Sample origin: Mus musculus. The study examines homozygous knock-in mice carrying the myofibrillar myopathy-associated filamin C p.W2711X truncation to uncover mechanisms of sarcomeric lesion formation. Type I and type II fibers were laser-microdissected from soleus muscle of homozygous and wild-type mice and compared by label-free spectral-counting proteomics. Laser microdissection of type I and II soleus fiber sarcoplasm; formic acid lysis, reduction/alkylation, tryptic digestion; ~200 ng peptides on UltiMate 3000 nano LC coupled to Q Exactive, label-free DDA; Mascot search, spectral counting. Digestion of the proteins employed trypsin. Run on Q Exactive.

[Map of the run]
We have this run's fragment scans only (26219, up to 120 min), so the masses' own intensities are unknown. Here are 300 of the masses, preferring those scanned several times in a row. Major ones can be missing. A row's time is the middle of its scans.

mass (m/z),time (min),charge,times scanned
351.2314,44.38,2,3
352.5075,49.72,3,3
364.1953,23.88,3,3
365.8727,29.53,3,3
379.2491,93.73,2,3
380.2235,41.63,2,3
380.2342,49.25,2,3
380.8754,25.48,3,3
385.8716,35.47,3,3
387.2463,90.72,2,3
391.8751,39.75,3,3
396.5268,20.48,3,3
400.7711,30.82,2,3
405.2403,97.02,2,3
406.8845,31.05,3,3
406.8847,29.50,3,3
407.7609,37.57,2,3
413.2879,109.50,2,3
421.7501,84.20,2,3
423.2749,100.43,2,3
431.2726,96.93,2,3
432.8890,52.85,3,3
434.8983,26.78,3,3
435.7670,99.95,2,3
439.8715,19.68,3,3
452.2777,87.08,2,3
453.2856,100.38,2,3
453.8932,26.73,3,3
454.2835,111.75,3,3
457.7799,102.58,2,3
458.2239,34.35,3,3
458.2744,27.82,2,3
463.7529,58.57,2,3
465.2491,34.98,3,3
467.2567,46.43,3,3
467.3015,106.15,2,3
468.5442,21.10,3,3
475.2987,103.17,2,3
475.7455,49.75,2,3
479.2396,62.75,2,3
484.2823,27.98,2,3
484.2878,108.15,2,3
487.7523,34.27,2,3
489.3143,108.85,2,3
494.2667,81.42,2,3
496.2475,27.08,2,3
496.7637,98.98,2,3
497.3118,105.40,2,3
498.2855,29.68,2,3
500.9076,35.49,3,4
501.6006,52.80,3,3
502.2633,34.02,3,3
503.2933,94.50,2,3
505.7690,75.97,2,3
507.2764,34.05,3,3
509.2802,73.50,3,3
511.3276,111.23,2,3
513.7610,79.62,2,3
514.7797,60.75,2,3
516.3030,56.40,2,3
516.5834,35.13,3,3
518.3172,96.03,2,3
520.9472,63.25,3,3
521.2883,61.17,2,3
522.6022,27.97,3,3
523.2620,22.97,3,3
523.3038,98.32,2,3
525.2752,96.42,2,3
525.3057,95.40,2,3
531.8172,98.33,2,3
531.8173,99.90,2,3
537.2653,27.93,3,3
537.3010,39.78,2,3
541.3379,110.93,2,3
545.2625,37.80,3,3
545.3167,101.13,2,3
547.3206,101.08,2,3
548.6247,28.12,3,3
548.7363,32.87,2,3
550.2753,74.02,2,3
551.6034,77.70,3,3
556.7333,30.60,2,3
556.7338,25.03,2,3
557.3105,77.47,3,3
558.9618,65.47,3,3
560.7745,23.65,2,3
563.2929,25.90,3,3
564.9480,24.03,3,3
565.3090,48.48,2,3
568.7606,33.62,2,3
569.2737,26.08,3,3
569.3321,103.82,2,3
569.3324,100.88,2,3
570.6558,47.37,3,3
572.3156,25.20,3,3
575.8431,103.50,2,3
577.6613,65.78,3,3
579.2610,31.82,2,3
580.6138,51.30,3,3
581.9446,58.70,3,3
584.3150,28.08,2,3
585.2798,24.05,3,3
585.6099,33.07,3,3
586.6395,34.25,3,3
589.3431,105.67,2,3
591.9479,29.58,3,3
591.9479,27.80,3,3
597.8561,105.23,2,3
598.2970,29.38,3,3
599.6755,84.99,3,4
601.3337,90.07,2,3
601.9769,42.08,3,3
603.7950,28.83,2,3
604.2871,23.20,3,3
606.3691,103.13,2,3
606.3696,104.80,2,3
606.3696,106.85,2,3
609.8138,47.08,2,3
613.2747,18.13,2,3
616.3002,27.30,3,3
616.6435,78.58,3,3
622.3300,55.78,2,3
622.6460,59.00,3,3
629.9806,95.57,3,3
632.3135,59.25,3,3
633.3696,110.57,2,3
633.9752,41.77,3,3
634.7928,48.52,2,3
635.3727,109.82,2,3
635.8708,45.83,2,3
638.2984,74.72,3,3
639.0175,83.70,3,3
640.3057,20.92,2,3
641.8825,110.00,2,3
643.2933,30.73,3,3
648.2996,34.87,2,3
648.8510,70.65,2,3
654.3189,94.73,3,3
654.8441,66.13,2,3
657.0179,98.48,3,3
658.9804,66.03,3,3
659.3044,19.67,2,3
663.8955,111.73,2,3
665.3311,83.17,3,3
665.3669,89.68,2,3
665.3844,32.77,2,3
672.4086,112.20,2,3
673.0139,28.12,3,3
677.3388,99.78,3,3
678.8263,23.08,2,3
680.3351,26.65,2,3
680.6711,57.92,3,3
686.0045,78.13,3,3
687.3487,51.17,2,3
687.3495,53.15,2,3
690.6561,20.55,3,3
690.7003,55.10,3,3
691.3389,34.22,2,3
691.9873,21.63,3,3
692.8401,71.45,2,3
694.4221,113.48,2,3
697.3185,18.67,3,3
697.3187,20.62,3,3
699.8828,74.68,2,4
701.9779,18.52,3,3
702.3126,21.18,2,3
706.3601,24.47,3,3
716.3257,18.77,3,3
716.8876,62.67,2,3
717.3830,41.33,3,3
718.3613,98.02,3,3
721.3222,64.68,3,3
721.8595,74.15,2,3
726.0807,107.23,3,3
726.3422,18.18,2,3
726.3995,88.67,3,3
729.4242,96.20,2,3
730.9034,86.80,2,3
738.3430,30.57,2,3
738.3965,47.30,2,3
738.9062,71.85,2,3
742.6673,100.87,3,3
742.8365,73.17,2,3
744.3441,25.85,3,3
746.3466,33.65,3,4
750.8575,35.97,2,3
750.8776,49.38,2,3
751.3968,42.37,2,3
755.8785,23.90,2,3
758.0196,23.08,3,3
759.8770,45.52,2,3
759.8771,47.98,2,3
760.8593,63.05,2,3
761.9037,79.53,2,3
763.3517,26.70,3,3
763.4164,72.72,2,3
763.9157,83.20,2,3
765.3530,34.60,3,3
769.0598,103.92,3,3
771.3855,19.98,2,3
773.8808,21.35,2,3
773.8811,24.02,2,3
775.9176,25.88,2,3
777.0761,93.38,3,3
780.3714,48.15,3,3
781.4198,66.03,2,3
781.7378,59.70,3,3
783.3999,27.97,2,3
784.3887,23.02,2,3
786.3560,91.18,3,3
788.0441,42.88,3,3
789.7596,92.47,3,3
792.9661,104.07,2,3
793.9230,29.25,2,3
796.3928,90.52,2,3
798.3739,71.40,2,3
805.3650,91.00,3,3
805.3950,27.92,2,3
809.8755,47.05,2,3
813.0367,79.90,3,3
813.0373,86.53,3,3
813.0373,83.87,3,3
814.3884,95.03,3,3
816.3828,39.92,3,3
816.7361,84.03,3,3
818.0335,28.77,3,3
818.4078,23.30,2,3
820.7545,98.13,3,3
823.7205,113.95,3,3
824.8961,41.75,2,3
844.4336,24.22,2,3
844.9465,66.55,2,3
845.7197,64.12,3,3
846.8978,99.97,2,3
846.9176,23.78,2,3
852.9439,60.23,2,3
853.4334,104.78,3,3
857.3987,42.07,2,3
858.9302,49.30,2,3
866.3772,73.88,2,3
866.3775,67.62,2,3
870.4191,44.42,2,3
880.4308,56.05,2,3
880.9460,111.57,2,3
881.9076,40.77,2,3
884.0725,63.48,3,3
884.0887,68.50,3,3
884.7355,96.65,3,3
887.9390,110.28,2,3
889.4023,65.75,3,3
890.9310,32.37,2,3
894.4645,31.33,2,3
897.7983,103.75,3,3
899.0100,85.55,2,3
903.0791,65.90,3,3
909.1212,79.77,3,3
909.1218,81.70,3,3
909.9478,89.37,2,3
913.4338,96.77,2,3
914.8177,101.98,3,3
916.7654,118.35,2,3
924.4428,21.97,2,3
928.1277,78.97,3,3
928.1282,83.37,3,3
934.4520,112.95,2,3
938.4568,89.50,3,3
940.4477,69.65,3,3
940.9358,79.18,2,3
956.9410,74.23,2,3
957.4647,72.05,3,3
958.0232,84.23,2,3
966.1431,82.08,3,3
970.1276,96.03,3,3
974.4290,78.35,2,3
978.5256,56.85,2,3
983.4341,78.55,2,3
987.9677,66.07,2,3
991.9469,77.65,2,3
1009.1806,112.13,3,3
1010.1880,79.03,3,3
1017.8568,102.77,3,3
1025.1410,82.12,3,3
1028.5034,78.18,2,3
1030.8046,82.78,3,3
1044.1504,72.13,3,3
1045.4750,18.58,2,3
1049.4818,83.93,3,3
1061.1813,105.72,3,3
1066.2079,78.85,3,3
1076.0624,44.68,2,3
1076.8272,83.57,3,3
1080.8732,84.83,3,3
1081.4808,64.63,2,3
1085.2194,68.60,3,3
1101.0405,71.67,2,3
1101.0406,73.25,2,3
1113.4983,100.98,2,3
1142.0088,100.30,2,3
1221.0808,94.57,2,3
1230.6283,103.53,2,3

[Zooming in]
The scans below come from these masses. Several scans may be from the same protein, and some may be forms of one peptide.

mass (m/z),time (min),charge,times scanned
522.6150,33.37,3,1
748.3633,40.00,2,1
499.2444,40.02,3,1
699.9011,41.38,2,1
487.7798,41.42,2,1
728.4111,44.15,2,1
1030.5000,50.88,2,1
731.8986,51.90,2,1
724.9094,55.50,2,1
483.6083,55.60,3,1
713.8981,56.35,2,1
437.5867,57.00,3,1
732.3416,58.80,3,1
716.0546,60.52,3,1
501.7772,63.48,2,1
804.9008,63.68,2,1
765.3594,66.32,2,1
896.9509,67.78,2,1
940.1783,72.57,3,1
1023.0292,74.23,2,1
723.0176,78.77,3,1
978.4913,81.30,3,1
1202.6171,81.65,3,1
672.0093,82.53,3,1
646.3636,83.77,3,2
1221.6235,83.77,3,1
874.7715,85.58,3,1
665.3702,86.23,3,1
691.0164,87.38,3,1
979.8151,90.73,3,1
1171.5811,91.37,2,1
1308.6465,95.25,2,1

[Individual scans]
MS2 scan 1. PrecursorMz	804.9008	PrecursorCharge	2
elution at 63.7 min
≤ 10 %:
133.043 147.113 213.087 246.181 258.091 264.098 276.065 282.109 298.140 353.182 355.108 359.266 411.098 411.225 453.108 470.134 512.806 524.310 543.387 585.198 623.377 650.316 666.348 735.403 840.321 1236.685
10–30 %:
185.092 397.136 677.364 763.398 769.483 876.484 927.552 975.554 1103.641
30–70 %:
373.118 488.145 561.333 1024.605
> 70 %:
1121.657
Ion assignments: 1121.657 is y11 | 561.333 is y11 2+ | 488.145 is b4 | 373.118 is b3 | 1024.605 is y10 | 769.483 is y7 | 185.092 is a2 | 927.552 is y9 | 1103.641 is y11-H2O | 133.043 is immonium C(cam) | 213.087 is b2 | 359.266 is y3 | 470.134 is b4-H2O | 355.108 is b3-H2O | 246.181 is y2 | 353.182 is int. PPGT | 585.198 is b5 | 147.113 is y1 | 411.225 is int. PEAI | 276.065 is int. C(+57.02)D | 298.140 is int. PEA | 258.091 is int. PC(+57.02) | 524.310 is int. PEAII | 512.806 is y10 2+ | 543.387 is y5 | 1236.685 is y12 | 623.377 is int. PEAIIV | 840.321 is b8
Candidate peptides:
  DPC(+57.02)DPPGTPEAIIVK	99%
From: Titin (Ttn, A2ASS6)

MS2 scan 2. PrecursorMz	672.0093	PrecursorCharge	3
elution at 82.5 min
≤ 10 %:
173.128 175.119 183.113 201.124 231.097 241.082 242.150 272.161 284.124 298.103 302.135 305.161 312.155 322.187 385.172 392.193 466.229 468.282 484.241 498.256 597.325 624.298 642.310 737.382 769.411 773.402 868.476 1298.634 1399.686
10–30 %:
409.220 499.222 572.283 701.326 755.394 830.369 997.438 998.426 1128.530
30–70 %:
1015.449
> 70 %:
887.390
Ion assignments: 887.390 is y7 | 1015.449 is y8 | 701.326 is y5 | 998.426 is y8-NH3 | 572.283 is y4 | 409.220 is y3 | 830.369 is y6 | 499.222 is y8-H2O 2+ | 1128.530 is y9 | 755.394 is b8-H2O | 997.438 is y8-H2O | 272.161 is int. ITG | 175.119 is y1 | 484.241 is b5-H2O | 868.476 is b9-H2O | 302.135 is int. TEA | 201.124 is b2 | 231.097 is int. TE | 173.128 is a2 | 183.113 is b2-H2O | 322.187 is y2 | 312.155 is b3-H2O | 1298.634 is y11 | 242.150 is int. IQ | 1399.686 is y12 | 773.402 is b8 | 597.325 is b6-H2O | 284.124 is int. TEA-H2O | 392.193 is y3-NH3 | 305.161 is y2-NH3
Candidate peptides:
  VTEATITGLIQGEEYSFR	99%
From: Titin (Ttn, A2ASS6)

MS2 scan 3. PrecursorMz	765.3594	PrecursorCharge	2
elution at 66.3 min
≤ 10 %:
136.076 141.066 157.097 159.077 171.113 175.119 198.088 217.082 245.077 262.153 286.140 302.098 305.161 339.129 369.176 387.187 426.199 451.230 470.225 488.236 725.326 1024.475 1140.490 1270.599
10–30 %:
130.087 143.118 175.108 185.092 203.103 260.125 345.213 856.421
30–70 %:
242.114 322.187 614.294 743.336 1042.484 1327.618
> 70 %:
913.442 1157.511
Ion assignments: 1157.511 is y9 | 913.442 is y7 | 1042.484 is y8 | 1327.618 is y11 | 743.336 is y5 | 322.187 is y2 | 242.114 is b3-H2O | 614.294 is y4 | 856.421 is y6 | 175.108 is a2 | 185.092 is b2-H2O | 203.103 is b2 | 260.125 is b3 | 143.118 is int. GL-CO | 175.119 is y1 | 1024.475 is y8-H2O | 1270.599 is y10 | 245.077 is int. DE | 451.230 is y3 | 286.140 is int. GLD | 305.161 is y2-NH3 | 387.187 is int. TGLD | 1140.490 is y9-NH3 | 470.225 is b5-H2O | 488.236 is b5 | 725.326 is y5-H2O | 171.113 is int. GL | 159.077 is int. TG | 302.098 is int. DEG | 136.076 is immonium Y | 217.082 is int. DE-CO | 141.066 is int. TG-H2O
Candidate peptides:
  TTGLDEGLEYEFR	99%
From: Titin (Ttn, A2ASS6)

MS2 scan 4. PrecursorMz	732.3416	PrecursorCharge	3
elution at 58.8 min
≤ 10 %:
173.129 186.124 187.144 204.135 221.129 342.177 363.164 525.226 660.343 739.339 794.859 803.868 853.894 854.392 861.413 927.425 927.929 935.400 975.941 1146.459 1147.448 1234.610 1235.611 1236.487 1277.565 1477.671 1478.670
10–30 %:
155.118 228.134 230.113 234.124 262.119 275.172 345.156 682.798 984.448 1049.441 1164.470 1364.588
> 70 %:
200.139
Ion assignments: 200.139 is a2 | 984.448 is y17 2+ | 1364.588 is y12 | 1164.470 is y10 | 228.134 is b2 | 682.798 is y12 2+ | 262.119 is int. NF | 345.156 is int. NFT-H2O | 275.172 is y3 | 1049.441 is y9 | 234.124 is int. NF-CO | 230.113 is int. TQ | 854.392 is y15 2+ 13C | 660.343 is y6 | 739.339 is y13 2+ | 342.177 is b3 | 525.226 is y9 2+ | 927.929 is y16 2+ 13C | 1478.670 is y13 13C | 853.894 is y15 2+ | 975.941 is y17-NH3 2+ | 1477.671 is y13 | 1277.565 is y11 | 204.135 is y2 | 927.425 is y16 2+ | 935.400 is y8 | 794.859 is y14-NH3 2+ | 1146.459 is y10-H2O | 1147.448 is y10-NH3 | 186.124 is y2-H2O | 363.164 is int. NFT
Candidate peptides:
  (+57.02)-GINFTQLSIDNC(+57.02)DRNDAGK	70%
From: Titin (Ttn, A2ASS6), if the peptide is right

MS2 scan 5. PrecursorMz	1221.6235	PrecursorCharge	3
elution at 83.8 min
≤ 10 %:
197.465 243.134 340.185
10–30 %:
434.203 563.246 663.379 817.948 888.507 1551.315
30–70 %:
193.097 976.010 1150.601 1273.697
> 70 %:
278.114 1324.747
Ion assignments: 1324.747 is y12 | 278.114 is b2 | 976.010 is y18 2+ | 193.097 is a1 | 563.246 is b5 | 888.507 is y8 | 434.203 is b4 | 340.185 is int. EPL | 243.134 is int. LE
Candidate peptides:
  (+57.02)-YGVGEPLESEPVLAVDPYGPPDPPKNPEVTTITK	40%
From: Titin (Ttn, A2ASS6), if the peptide is right

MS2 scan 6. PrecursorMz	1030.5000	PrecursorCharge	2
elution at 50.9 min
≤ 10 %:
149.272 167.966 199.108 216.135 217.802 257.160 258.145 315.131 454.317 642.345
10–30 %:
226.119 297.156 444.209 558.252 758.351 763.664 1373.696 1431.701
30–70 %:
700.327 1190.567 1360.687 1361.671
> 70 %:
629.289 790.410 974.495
Ion assignments: 790.410 is y7 | 974.495 is y9 | 629.289 is b6 | 1360.687 is y13 | 1190.567 is y11 | 700.327 is b7 | 297.156 is b3-H2O | 444.209 is b4 | 226.119 is b2-H2O | 558.252 is b5 | 1431.701 is y14 | 258.145 is y2-NH3 | 315.131 is int. AEN | 257.160 is y2-H2O | 216.135 is a2
Candidate peptides:
  (+57.02)-VSAENAAGLSEPSPPSAYQK	40%
From: Titin (Ttn, A2ASS6), if the peptide is right

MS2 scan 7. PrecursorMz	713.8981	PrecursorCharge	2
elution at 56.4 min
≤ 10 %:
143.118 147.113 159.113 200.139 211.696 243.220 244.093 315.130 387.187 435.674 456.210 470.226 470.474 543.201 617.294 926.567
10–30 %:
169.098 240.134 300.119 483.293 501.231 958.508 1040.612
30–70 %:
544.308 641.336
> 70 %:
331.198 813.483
Ion assignments: 813.483 is y8 | 331.198 is y3 | 544.308 is y5 | 1040.612 is y10 | 169.098 is b2-H2O | 240.134 is b3-H2O | 501.231 is b5 | 244.093 is int. EN | 926.567 is y9 | 147.113 is y1 | 387.187 is b4 | 315.130 is int. AEN | 159.113 is a2
Candidate peptides:
  VSAENIVGIGK(+27.99)PSK	40%
From: Titin (Ttn, A2ASS6), if the peptide is right

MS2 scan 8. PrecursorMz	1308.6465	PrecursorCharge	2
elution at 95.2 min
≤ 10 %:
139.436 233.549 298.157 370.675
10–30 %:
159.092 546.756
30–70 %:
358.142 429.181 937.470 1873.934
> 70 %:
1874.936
Ion assignments: 1874.936 is y17 13C | 1873.934 is y17 | 429.181 is b4 | 937.470 is b8 | 358.142 is b3 | 159.092 is immonium W
Candidate peptides:
  C(+39.99)TLAWKPPLQDGGSDITNYIVER	40%
From: Titin (Ttn, A2ASS6), if the peptide is right

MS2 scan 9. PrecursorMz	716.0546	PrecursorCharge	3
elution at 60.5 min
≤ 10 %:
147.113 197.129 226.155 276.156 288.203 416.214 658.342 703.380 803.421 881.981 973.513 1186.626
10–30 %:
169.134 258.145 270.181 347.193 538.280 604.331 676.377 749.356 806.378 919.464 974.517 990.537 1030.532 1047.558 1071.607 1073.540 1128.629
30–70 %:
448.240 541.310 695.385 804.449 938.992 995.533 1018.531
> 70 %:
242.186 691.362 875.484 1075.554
Ion assignments: 1075.554 is b10 | 691.362 is y7 | 242.186 is a2 | 875.484 is y9 | 804.449 is y8 | 938.992 is y19 2+ | 1018.531 is b9 | 695.385 is b6 | 541.310 is b4 | 995.533 is y20 2+ | 448.240 is y4 | 604.331 is y6 | 169.134 is int. PV-CO | 538.280 is b10 2+ | 258.145 is y2-H2O | 1071.607 is y11 | 1128.629 is y12 | 347.193 is y3 | 990.537 is a9 | 270.181 is b2 | 1047.558 is a10 | 197.129 is int. PV | 276.156 is y2 | 803.421 is y17 2+ | 147.113 is y1
Candidate peptides:
  (+57.02)-VLDRPGPPEGPVAISGVTAEK	80%
From: Titin (Ttn, A2ASS6), if the peptide is right

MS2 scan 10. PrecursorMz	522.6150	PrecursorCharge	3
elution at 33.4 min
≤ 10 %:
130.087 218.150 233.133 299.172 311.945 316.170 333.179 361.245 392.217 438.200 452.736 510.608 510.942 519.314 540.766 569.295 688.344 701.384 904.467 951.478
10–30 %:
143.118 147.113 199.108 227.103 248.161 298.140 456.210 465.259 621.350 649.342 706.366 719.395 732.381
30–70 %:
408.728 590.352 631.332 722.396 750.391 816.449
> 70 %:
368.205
Ion assignments: 368.205 is b3 | 816.449 is y8 | 631.332 is b6-H2O | 408.728 is y8 2+ | 722.396 is a7 | 590.352 is y6 | 750.391 is b7 | 649.342 is b6 | 719.395 is y7 | 248.161 is y2 | 227.103 is int. PE | 298.140 is int. PEA | 732.381 is b7-H2O | 199.108 is int. TP | 621.350 is a6 | 456.210 is int. PEASA | 147.113 is y1 | 465.259 is b4 | 519.314 is y5 | 569.295 is int. PEASAI | 233.133 is b4 2+ | 316.170 is b6-H2O 2+ | 130.087 is y1-NH3 | 361.245 is y3 | 701.384 is y7-H2O
Candidate peptides:
  (+57.02)-RPGPPSTPEASAITK	75%
From: Titin (Ttn, A2ASS6), if the peptide is right

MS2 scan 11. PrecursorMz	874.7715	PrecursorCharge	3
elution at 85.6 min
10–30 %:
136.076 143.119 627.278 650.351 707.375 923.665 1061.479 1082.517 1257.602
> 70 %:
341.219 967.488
Ion assignments: 341.219 is y3 | 967.488 is y9 | 1257.602 is b12 | 1082.517 is y10 | 1061.479 is b10 | 650.351 is y6 | 627.278 is int. PYGPPD | 707.375 is y7 | 136.076 is immonium Y
Candidate peptides:
  YGVGEPLESEPVLAVDPYGPPDPPK	90%
From: Titin (Ttn, A2ASS6)

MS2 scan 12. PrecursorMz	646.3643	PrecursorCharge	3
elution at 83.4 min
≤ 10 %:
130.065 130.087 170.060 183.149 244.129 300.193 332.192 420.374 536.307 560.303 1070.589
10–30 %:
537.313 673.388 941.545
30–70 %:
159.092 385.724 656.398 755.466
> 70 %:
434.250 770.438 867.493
Ion assignments: 867.493 is y9 | 434.250 is y9 2+ | 770.438 is y8 | 159.092 is immonium W | 385.724 is y8 2+ | 755.466 is b7 | 656.398 is b6 | 673.388 is y7 | 941.545 is b8 | 1070.589 is b9 | 536.307 is int. PPIID | 332.192 is y4 | 560.303 is y6 | 244.129 is b2 | 300.193 is int. SVL | 130.087 is y1-NH3
Candidate peptides:
  KDSVLLVWEPPIIDGGAK	99%
From: Titin (Ttn, A2ASS6)

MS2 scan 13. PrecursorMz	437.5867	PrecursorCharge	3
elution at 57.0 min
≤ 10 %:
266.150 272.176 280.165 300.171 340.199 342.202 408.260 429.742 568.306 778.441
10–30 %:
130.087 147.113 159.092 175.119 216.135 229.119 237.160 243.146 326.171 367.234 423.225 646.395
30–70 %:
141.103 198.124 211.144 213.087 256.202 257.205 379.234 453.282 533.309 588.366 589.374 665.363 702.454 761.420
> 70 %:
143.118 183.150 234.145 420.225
Ion assignments: 234.145 is y2 | 420.225 is y3 | 183.150 is int. PI-CO | 533.309 is y4 | 213.087 is int. PD | 453.282 is b4 | 665.363 is b6 | 761.420 is y6 | 211.144 is int. PI | 646.395 is y5 | 147.113 is y1 | 243.146 is b2 | 216.135 is y2-H2O | 159.092 is immonium W | 229.119 is int. DI | 423.225 is int. PIPD | 130.087 is y1-NH3 | 326.171 is int. IPD | 272.176 is int. IW-CO | 300.171 is int. IW | 778.441 is b7 | 429.742 is y7 2+ | 340.199 is b3 | 342.202 is int. DII
Candidate peptides:
  (+57.02)-GKPIPDIIWSK	65%
  GK(+57.02)PIPDIIWSK	5%
The fragments leave the site open.
From: Titin (Ttn, A2ASS6), if the peptide is right

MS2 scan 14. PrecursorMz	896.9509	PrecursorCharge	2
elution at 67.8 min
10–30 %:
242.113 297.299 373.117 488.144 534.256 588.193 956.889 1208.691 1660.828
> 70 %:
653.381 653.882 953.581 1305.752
Ion assignments: 1305.752 is y12 | 653.882 is y12 2+ 13C | 653.381 is y12 2+ | 953.581 is y8 | 1208.691 is y11 | 373.117 is b3 | 1660.828 is y15-NH3 | 488.144 is b4
Candidate peptides:
  DPC(+57.02)DPPGTPEAIIVK(+27.99)R	35%
From: Titin (Ttn, A2ASS6), if the peptide is right

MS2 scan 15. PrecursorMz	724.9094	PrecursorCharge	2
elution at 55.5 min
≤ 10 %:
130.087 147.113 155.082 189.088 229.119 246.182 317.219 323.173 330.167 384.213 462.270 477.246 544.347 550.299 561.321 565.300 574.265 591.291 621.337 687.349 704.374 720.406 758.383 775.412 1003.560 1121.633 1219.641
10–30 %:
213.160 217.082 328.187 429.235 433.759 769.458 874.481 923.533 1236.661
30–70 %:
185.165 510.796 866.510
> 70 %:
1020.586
Ion assignments: 1020.586 is y10 | 866.510 is y8 | 510.796 is y10 2+ | 185.165 is a2 | 433.759 is y8 2+ | 923.533 is y9 | 217.082 is int. DT | 769.458 is y7 | 328.187 is b3 | 213.160 is b2 | 1236.661 is y12 | 429.235 is b4 | 147.113 is y1 | 330.167 is int. LDT | 1121.633 is y11 | 550.299 is int. PPQNL | 591.291 is int. PGPPQN | 246.182 is y2 | 155.082 is int. PG | 317.219 is y3 | 477.246 is int. PGPPQ | 189.088 is int. DT-CO | 544.347 is y5 | 561.321 is y11 2+ | 1003.560 is y10-NH3 | 462.270 is y9 2+ | 1219.641 is y12-NH3 | 621.337 is int. PPQNLA | 130.087 is y1-NH3 | 323.173 is int. PPQ | 229.119 is int. LD | 565.300 is b6-H2O
Candidate peptides:
  VLDTPGPPQNLAVK	99%
From: Titin (Ttn, A2ASS6)

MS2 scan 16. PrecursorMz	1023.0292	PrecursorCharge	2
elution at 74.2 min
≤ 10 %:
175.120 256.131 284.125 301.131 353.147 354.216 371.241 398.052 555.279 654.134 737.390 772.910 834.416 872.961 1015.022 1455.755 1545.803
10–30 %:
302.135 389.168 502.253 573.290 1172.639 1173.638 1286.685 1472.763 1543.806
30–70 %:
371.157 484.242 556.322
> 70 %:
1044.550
Ion assignments: 1044.550 is y10 | 556.322 is y6 | 371.157 is b4-H2O | 484.242 is b5-H2O | 1286.685 is y12 | 1472.763 is y13 | 573.290 is b6 | 502.253 is b5 | 389.168 is b4 | 1173.638 is y11 13C | 1543.806 is y14 | 1172.639 is y11 | 302.135 is b3 | 284.125 is b3-H2O | 834.416 is y8 | 175.120 is y1 | 555.279 is b6-H2O | 354.216 is y3-NH3 | 301.131 is int. WN | 371.241 is y3
Candidate peptides:
  (+27.99)-SSVSLAWNKPIYDGGAPVR	85%
From: Titin (Ttn, A2ASS6)

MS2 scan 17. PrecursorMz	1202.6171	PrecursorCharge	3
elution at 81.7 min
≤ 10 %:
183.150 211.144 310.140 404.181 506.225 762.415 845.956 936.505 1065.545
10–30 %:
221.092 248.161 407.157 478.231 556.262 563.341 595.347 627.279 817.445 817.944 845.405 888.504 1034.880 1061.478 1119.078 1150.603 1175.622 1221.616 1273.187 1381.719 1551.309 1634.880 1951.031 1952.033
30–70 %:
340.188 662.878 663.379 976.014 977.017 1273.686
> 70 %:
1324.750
Compared with scan 11, the neutral mass is about 983.54 Da heavier. The peaks in common include scan 11's b10. Moved by the same mass: that scan's y3 to 1324.750 (y12 here), y9 to 1951.031 (y18 here).
Ion assignments: 1324.750 is y12 | 976.014 is y18 2+ | 1273.686 is y24 2+ 13C | 663.379 is y12 2+ 13C | 340.188 is int. EPL | 662.878 is y12 2+ | 1952.033 is y18 13C | 627.279 is int. PYGPPD | 888.504 is y8 | 1273.187 is y24 2+ | 845.405 is b8 | 817.944 is y15 2+ 13C | 556.262 is int. PLESE | 221.092 is b2 | 817.445 is y15 2+ | 563.341 is y5 | 1951.031 is y18 | 478.231 is a5 | 595.347 is int. PVLAVD | 248.161 is y2 | 1061.478 is b10 | 310.140 is int. PPD | 183.150 is int. PL-CO | 211.144 is int. PL | 506.225 is b5 | 845.956 is y16 2+
Candidate peptides:
  YGVGEPLESEPVLAVDPYGPPDPPKNPEVTTITK	90%
From: Titin (Ttn, A2ASS6)

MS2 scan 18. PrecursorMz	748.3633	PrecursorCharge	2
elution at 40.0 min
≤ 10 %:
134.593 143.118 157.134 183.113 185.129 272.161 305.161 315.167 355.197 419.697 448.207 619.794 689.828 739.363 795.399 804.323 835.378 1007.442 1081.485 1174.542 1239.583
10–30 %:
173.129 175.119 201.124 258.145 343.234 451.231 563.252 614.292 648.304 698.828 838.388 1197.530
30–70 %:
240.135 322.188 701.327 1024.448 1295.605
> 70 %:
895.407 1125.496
Ion assignments: 1125.496 is y9 | 895.407 is y7 | 1024.448 is y8 | 701.327 is y5 | 240.135 is b3-H2O | 322.188 is y2 | 1295.605 is y11 | 698.828 is y12 2+ | 838.388 is y6 | 648.304 is y11 2+ | 614.292 is y4 | 563.252 is y9 2+ | 173.129 is a2 | 258.145 is b3 | 175.119 is y1 | 201.124 is b2 | 451.231 is y3 | 183.113 is b2-H2O | 619.794 is y10 2+ | 689.828 is y12-H2O 2+ | 272.161 is int. TGL | 739.363 is precursor-H2O 2+ | 1174.542 is b11 | 448.207 is y7 2+ | 795.399 is b8 | 419.697 is y6 2+ | 305.161 is y2-NH3
Candidate peptides:
  VTGLTEGHSYEFR	99%
From: Titin (Ttn, A2ASS6)

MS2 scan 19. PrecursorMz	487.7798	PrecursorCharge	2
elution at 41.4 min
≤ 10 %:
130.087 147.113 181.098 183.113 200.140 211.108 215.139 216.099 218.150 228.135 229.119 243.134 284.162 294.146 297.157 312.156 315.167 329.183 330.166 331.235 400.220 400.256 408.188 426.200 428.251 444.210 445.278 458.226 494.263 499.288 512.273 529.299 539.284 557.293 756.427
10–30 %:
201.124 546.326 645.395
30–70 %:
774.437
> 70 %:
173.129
Ion assignments: 173.129 is a2 | 774.437 is y7 | 201.124 is b2 | 645.395 is y6 | 546.326 is y5 | 218.150 is y2 | 216.099 is int. TN | 444.210 is int. EVTN | 756.427 is y7-H2O | 183.113 is b2-H2O | 445.278 is y4 | 331.235 is y3 | 330.166 is b3 | 428.251 is y4-NH3 | 312.156 is b3-H2O | 529.299 is y5-NH3 | 200.140 is y2-H2O | 147.113 is y1 | 315.167 is int. VTN | 329.183 is int. TNI | 215.139 is int. LE-CO | 400.220 is int. TNIA | 297.157 is int. VTN-H2O | 130.087 is y1-NH3 | 243.134 is int. LE | 229.119 is int. EV | 228.135 is int. NI | 512.273 is b5-H2O | 211.108 is int. EV-H2O
Candidate peptides:
  SLEVTNIAK	99%
From: Titin (Ttn, A2ASS6)

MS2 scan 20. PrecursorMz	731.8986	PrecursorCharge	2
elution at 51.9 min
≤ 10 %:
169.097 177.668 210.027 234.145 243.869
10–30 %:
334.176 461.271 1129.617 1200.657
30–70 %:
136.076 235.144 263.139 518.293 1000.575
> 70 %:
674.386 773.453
Ion assignments: 773.453 is y8 | 674.386 is y7 | 136.076 is immonium Y | 235.144 is a2 | 1000.575 is y10 | 518.293 is y5 | 263.139 is b2 | 1200.657 is y12 | 1129.617 is y11 | 461.271 is y4 | 334.176 is b3 | 234.145 is y2
Candidate peptides:
  VYAENIVGVGK(+27.99)ASK	90%
From: Titin (Ttn, A2ASS6)

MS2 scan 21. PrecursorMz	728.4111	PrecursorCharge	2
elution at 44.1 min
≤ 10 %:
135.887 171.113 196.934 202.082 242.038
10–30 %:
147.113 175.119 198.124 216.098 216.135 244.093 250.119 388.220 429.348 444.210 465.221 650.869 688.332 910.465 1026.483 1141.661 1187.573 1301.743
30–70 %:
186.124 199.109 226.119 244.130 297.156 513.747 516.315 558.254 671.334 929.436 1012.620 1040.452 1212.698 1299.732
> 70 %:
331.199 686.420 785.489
Ion assignments: 785.489 is y8 | 686.420 is y7 | 331.199 is y3 | 671.334 is b6 | 1299.732 is y13 | 558.254 is b5 | 516.315 is y5 | 1212.698 is y12 | 186.124 is int. GK | 297.156 is b3-H2O | 244.130 is b2 | 1012.620 is y10 | 226.119 is b2-H2O | 1141.661 is y11 | 244.093 is int. EN | 216.098 is int. EN-CO | 444.210 is b4 | 216.135 is a2 | 147.113 is y1 | 171.113 is int. GI
Candidate peptides:
  (+57.02)-VSAENIVGIGKPSK	90%
From: Titin (Ttn, A2ASS6)

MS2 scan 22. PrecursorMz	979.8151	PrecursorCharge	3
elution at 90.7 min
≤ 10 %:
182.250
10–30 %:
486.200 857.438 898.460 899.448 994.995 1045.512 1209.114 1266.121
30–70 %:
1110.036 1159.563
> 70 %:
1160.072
Ion assignments: 1160.072 is y19 2+ 13C | 1159.563 is y19 2+ | 1110.036 is y18 2+ | 1045.512 is y17 2+ | 898.460 is y6 | 1209.114 is y20 2+ | 1266.121 is y21 2+ | 994.995 is y16 2+
Candidate peptides:
  ASFTNVVETEFTVTGLVEDQRYEFR	90%
From: Titin (Ttn, A2ASS6)

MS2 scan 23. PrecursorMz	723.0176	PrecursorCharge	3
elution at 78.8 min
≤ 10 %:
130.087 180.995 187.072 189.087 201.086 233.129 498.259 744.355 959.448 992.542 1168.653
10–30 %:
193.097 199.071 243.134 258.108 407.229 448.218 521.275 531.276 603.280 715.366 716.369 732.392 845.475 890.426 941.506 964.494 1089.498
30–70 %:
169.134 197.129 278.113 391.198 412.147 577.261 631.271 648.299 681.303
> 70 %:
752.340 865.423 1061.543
Ion assignments: 865.423 is y7 | 1061.543 is y9 | 752.340 is y6 | 648.299 is b6 | 278.113 is b2 | 197.129 is int. PV | 169.134 is int. PV-CO | 577.261 is b5 | 681.303 is y5 | 391.198 is b3 | 193.097 is a1 | 964.494 is y8 | 521.275 is y4 | 407.229 is y3 | 531.276 is y9 2+ | 890.426 is b8 | 258.108 is int. GEA | 448.218 is b4 | 243.134 is int. LE | 959.448 is b9-H2O | 201.086 is int. EA | 130.087 is y1-NH3 | 187.072 is int. GE
Candidate peptides:
  (+57.02)-YGIGEALESEPVIAC(+57.02)NPYK	75%
From: Titin (Ttn, A2ASS6), if the peptide is right

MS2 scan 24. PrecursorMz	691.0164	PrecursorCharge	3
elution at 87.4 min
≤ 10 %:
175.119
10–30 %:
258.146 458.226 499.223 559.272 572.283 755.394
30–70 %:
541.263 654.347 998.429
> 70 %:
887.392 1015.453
Ion assignments: 887.392 is y7 | 1015.453 is y8 | 541.263 is b5-H2O | 654.347 is b6-H2O | 998.429 is y8-NH3 | 559.272 is b5 | 499.223 is y8-H2O 2+ | 572.283 is y4 | 458.226 is b4 | 258.146 is b2 | 755.394 is b7-H2O | 175.119 is y1
Candidate peptides:
  (+57.02)-VTEATITGLIQGEEYSFR	40%
From: Titin (Ttn, A2ASS6), if the peptide is right

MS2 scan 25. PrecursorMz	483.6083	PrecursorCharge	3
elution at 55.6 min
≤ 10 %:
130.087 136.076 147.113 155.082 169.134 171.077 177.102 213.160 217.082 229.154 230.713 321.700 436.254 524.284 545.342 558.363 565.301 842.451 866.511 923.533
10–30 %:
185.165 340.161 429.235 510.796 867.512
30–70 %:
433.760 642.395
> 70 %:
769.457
The same neutral mass as scan 15, at another charge and at about the same time. Shared peaks include scan 15's b2, b4, y1, y7, y8, y8 2+, y9 and y10 2+.
Ion assignments: 769.457 is y7 | 433.760 is y8 2+ | 185.165 is a2 | 429.235 is b4 | 510.796 is y10 2+ | 340.161 is int. PQN | 866.511 is y8 | 524.284 is int. PQNLA | 217.082 is int. DT | 155.082 is int. PG | 213.160 is b2 | 565.301 is b6-H2O | 923.533 is y9 | 130.087 is y1-NH3 | 229.154 is y2-NH3 | 147.113 is y1
Candidate peptides:
  VLDTPGPPQNLAVK	90%
From: Titin (Ttn, A2ASS6)

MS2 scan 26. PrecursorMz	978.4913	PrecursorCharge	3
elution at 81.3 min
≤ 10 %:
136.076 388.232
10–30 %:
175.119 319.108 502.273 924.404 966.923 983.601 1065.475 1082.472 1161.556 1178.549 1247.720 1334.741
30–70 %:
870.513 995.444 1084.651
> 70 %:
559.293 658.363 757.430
Ion assignments: 757.430 is y7 | 559.293 is y5 | 658.363 is y6 | 870.513 is y8 | 1084.651 is y10 | 995.444 is b9 | 983.601 is y9 | 1082.472 is b10 | 924.404 is b8 | 1247.720 is y11 | 966.923 is b18-H2O 2+ | 1334.741 is y12 | 175.119 is y1 | 502.273 is y4 | 388.232 is y3 | 136.076 is immonium Y
Candidate peptides:
  EHGESLDK(+27.99)ASIESTSSYTLLVVGNVNR	90%
From: Titin (Ttn, A2ASS6)

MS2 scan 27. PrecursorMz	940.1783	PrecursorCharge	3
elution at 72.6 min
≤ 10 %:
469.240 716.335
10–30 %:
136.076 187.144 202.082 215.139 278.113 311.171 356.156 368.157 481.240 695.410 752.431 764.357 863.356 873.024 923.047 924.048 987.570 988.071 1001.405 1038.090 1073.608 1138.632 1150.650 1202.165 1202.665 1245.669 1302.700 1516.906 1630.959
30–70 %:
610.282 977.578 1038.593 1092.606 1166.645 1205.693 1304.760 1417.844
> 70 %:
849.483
Ion assignments: 849.483 is y9 | 1417.844 is y14 | 1304.760 is y13 | 1166.645 is y23 2+ | 1038.593 is y20 2+ 13C | 1205.693 is y12 | 1092.606 is y11 | 977.578 is y10 | 1073.608 is y21 2+ | 695.410 is y7 | 1202.665 is y24 2+ 13C | 1038.090 is y20 2+ | 1630.959 is y16 | 988.071 is y19 2+ 13C | 215.139 is b2 | 187.144 is a2 | 1245.669 is y25 2+ | 752.431 is y8 | 1516.906 is y15 | 202.082 is int. NS | 987.570 is y19 2+ | 1202.165 is y24 2+ | 311.171 is b3-H2O | 1302.700 is y26 2+ | 923.047 is y18 2+ | 469.240 is b5-H2O
Candidate peptides:
  LTNSAGEATETLNVIVLDKPGPPTGPVK	99%
From: Titin (Ttn, A2ASS6)

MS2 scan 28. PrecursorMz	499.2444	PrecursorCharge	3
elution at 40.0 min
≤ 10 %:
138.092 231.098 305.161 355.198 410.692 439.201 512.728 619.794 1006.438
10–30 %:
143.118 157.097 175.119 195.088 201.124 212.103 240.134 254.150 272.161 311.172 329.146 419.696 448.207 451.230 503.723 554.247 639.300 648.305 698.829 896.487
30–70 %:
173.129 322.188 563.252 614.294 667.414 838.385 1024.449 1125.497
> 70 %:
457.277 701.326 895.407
The same neutral mass as scan 18, at another charge and at about the same time. Recurring here: that scan's y7, y7 2+, y8, y9, y9 2+, y10 2+, y11 2+ and y12 2+.
Ion assignments: 895.407 is y7 | 701.326 is y5 | 322.188 is y2 | 1125.497 is y9 | 1024.449 is y8 | 563.252 is y9 2+ | 173.129 is a2 | 838.385 is y6 | 614.294 is y4 | 648.305 is y11 2+ | 201.124 is b2 | 419.696 is y6 2+ | 448.207 is y7 2+ | 175.119 is y1 | 698.829 is y12 2+ | 272.161 is int. TGL | 503.723 is y8-H2O 2+ | 195.088 is int. GH | 554.247 is y9-H2O 2+ | 254.150 is int. TGL-H2O | 240.134 is b3-H2O | 451.230 is y3 | 639.300 is y11-H2O 2+ | 619.794 is y10 2+ | 512.728 is y8 2+ | 439.201 is y7-H2O 2+ | 231.098 is int. TE | 305.161 is y2-NH3 | 1006.438 is y8-H2O | 410.692 is y6-H2O 2+
Candidate peptides:
  VTGLTEGHSYEFR	99%
From: Titin (Ttn, A2ASS6)
Looks chimeric with: VGGDPIPNVK [z=2] - 157.097 is b2 | 329.146 is b4 | 457.277 is y4 | 667.414 is y6 | 896.487 is y9

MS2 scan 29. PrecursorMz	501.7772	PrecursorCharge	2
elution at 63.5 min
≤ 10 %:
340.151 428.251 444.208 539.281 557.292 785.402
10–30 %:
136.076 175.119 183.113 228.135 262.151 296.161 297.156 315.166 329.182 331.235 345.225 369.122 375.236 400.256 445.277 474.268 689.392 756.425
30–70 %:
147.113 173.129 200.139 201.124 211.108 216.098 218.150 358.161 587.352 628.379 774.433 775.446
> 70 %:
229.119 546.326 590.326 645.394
Compared with scan 19, the neutral mass is about 27.99 Da heavier. Recurring here: that scan's y1, y2, y3, y4, y5, y6 and y7. Shifted by that mass: scan 19's b2 to 229.119, b3 to 358.161.
Ion assignments: 546.326 is y5 | 645.394 is y6 | 229.119 is b2 | 201.124 is a2 | 216.098 is int. TN | 358.161 is b3 | 218.150 is y2 | 200.139 is y2-H2O | 774.433 is y7 | 147.113 is y1 | 211.108 is b2-H2O | 329.182 is int. TNI | 445.277 is y4 | 315.166 is int. VTN | 756.425 is y7-H2O | 331.235 is y3 | 228.135 is int. NI | 297.156 is int. VTN-H2O | 340.151 is b3-H2O | 428.251 is y4-NH3 | 785.402 is b7 | 444.208 is int. EVTN
Candidate peptides:
  (+27.99)-SLEVTNIAK	85%
From: Titin (Ttn, A2ASS6)

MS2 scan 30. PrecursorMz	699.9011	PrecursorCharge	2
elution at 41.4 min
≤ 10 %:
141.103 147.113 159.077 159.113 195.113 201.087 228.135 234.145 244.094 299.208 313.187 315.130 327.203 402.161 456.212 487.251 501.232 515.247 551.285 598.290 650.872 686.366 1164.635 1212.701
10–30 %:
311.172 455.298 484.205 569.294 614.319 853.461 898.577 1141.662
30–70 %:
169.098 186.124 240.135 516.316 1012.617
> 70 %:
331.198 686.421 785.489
Compared with scan 21, this peptide measures about 57.02 Da lighter. Recurring here: scan 21's y1, y3, y5, y7, y8, y10, y11 and y12. Shifted by that mass: that scan's b5 to 501.232, b6 to 614.319.
Ion assignments: 785.489 is y8 | 331.198 is y3 | 686.421 is y7 | 240.135 is b3-H2O | 186.124 is int. GK | 169.098 is b2-H2O | 1012.617 is y10 | 516.316 is y5 | 1141.662 is y11 | 898.577 is y9 | 614.319 is b6 | 484.205 is b5-NH3 | 201.087 is int. AE | 159.113 is a2 | 1212.701 is y12 | 501.232 is b5 | 299.208 is int. IGK | 228.135 is int. NI | 315.130 is int. AEN | 244.094 is int. EN | 313.187 is y3-H2O | 402.161 is int. SAEN | 147.113 is y1 | 159.077 is int. SA | 234.145 is y2 | 327.203 is int. NIV
Candidate peptides:
  VSAENIVGIGKPSK	99%
From: Titin (Ttn, A2ASS6)

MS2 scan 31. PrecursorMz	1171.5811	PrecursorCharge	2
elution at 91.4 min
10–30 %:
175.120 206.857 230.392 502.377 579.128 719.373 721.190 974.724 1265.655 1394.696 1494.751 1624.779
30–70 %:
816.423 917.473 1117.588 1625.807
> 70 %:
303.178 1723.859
Ion assignments: 303.178 is y2 | 1117.588 is y10 | 816.423 is y7 | 917.473 is y8 | 1494.751 is y13 | 719.373 is b7 | 175.120 is y1
Candidate peptides:
  ASFTNVVETEFTVTGLVEDQR	90%
From: Titin (Ttn, A2ASS6)

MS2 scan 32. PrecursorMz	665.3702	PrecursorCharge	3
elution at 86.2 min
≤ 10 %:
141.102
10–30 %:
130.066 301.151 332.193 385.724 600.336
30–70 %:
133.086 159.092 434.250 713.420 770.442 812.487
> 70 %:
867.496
Ion assignments: 867.496 is y9 | 434.250 is y9 2+ | 770.442 is y8 | 159.092 is immonium W | 812.487 is b7 | 713.420 is b6 | 332.193 is y4 | 385.724 is y8 2+ | 301.151 is b2 | 600.336 is b5
Candidate peptides:
  (+57.02)-KDSVLLVWEPPIIDGGAK	35%
From: Titin (Ttn, A2ASS6), if the peptide is right

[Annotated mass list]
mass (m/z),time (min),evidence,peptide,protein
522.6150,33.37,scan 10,(+57.02)-RPGPPSTPEASAITK (uncertain),"Ttn, if the peptide is right"
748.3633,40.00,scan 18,VTGLTEGHSYEFR,Ttn
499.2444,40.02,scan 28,VTGLTEGHSYEFR,Ttn
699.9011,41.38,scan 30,VSAENIVGIGKPSK,Ttn
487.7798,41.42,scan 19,SLEVTNIAK,Ttn
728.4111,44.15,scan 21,(+57.02)-VSAENIVGIGKPSK,Ttn
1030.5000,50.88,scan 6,(+57.02)-VSAENAAGLSEPSPPSAYQK (only a guess),"Ttn, if the peptide is right"
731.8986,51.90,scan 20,VYAENIVGVGK(+27.99)ASK,Ttn
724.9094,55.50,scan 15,VLDTPGPPQNLAVK,Ttn
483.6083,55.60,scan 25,VLDTPGPPQNLAVK,Ttn
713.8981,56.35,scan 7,VSAENIVGIGK(+27.99)PSK (only a guess),"Ttn, if the peptide is right"
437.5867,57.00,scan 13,(+57.02)-GKPIPDIIWSK (uncertain),"Ttn, if the peptide is right"
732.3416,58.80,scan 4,(+57.02)-GINFTQLSIDNC(+57.02)DRNDAGK (uncertain),"Ttn, if the peptide is right"
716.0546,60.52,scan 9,(+57.02)-VLDRPGPPEGPVAISGVTAEK (uncertain),"Ttn, if the peptide is right"
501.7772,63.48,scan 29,(+27.99)-SLEVTNIAK,Ttn
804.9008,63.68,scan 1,DPC(+57.02)DPPGTPEAIIVK,Ttn
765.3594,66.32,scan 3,TTGLDEGLEYEFR,Ttn
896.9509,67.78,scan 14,DPC(+57.02)DPPGTPEAIIVK(+27.99)R (only a guess),"Ttn, if the peptide is right"
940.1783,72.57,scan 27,LTNSAGEATETLNVIVLDKPGPPTGPVK,Ttn
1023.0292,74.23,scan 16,(+27.99)-SSVSLAWNKPIYDGGAPVR,Ttn
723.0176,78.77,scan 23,(+57.02)-YGIGEALESEPVIAC(+57.02)NPYK (uncertain),"Ttn, if the peptide is right"
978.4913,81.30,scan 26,EHGESLDK(+27.99)ASIESTSSYTLLVVGNVNR,Ttn
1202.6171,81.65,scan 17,YGVGEPLESEPVLAVDPYGPPDPPKNPEVTTITK,Ttn
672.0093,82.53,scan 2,VTEATITGLIQGEEYSFR,Ttn
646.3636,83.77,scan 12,KDSVLLVWEPPIIDGGAK,Ttn
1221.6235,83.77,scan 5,(+57.02)-YGVGEPLESEPVLAVDPYGPPDPPKNPEVTTITK (only a guess),"Ttn, if the peptide is right"
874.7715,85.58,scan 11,YGVGEPLESEPVLAVDPYGPPDPPK,Ttn
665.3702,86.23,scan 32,(+57.02)-KDSVLLVWEPPIIDGGAK (only a guess),"Ttn, if the peptide is right"
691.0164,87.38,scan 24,(+57.02)-VTEATITGLIQGEEYSFR (only a guess),"Ttn, if the peptide is right"
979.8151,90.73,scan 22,ASFTNVVETEFTVTGLVEDQRYEFR,Ttn
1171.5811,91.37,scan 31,ASFTNVVETEFTVTGLVEDQR,Ttn
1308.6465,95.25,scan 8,C(+39.99)TLAWKPPLQDGGSDITNYIVER (only a guess),"Ttn, if the peptide is right"

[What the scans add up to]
- Scans 1, 2, 3, 11, 12, 15, 16, 17, 18, 19, 20, 21, 22, 25, 26, 27, 28, 29, 30 and 31: 16 peptides of Titin (Ttn, A2ASS6). These scans cover residues 23424-23457, 23686-23712, 23892-23909, 24011-24038, 24204-24217, 25286-25299, 25308-25322, 25613-25621, 25901-25914, 25918-25935, 26355-26367, 26441-26465, 26752-26764 and 26806-26824 of its 35213 residues. Scans 4, 5, 6, 7, 8, 9, 10, 13, 14, 23, 24 and 32 may belong here too.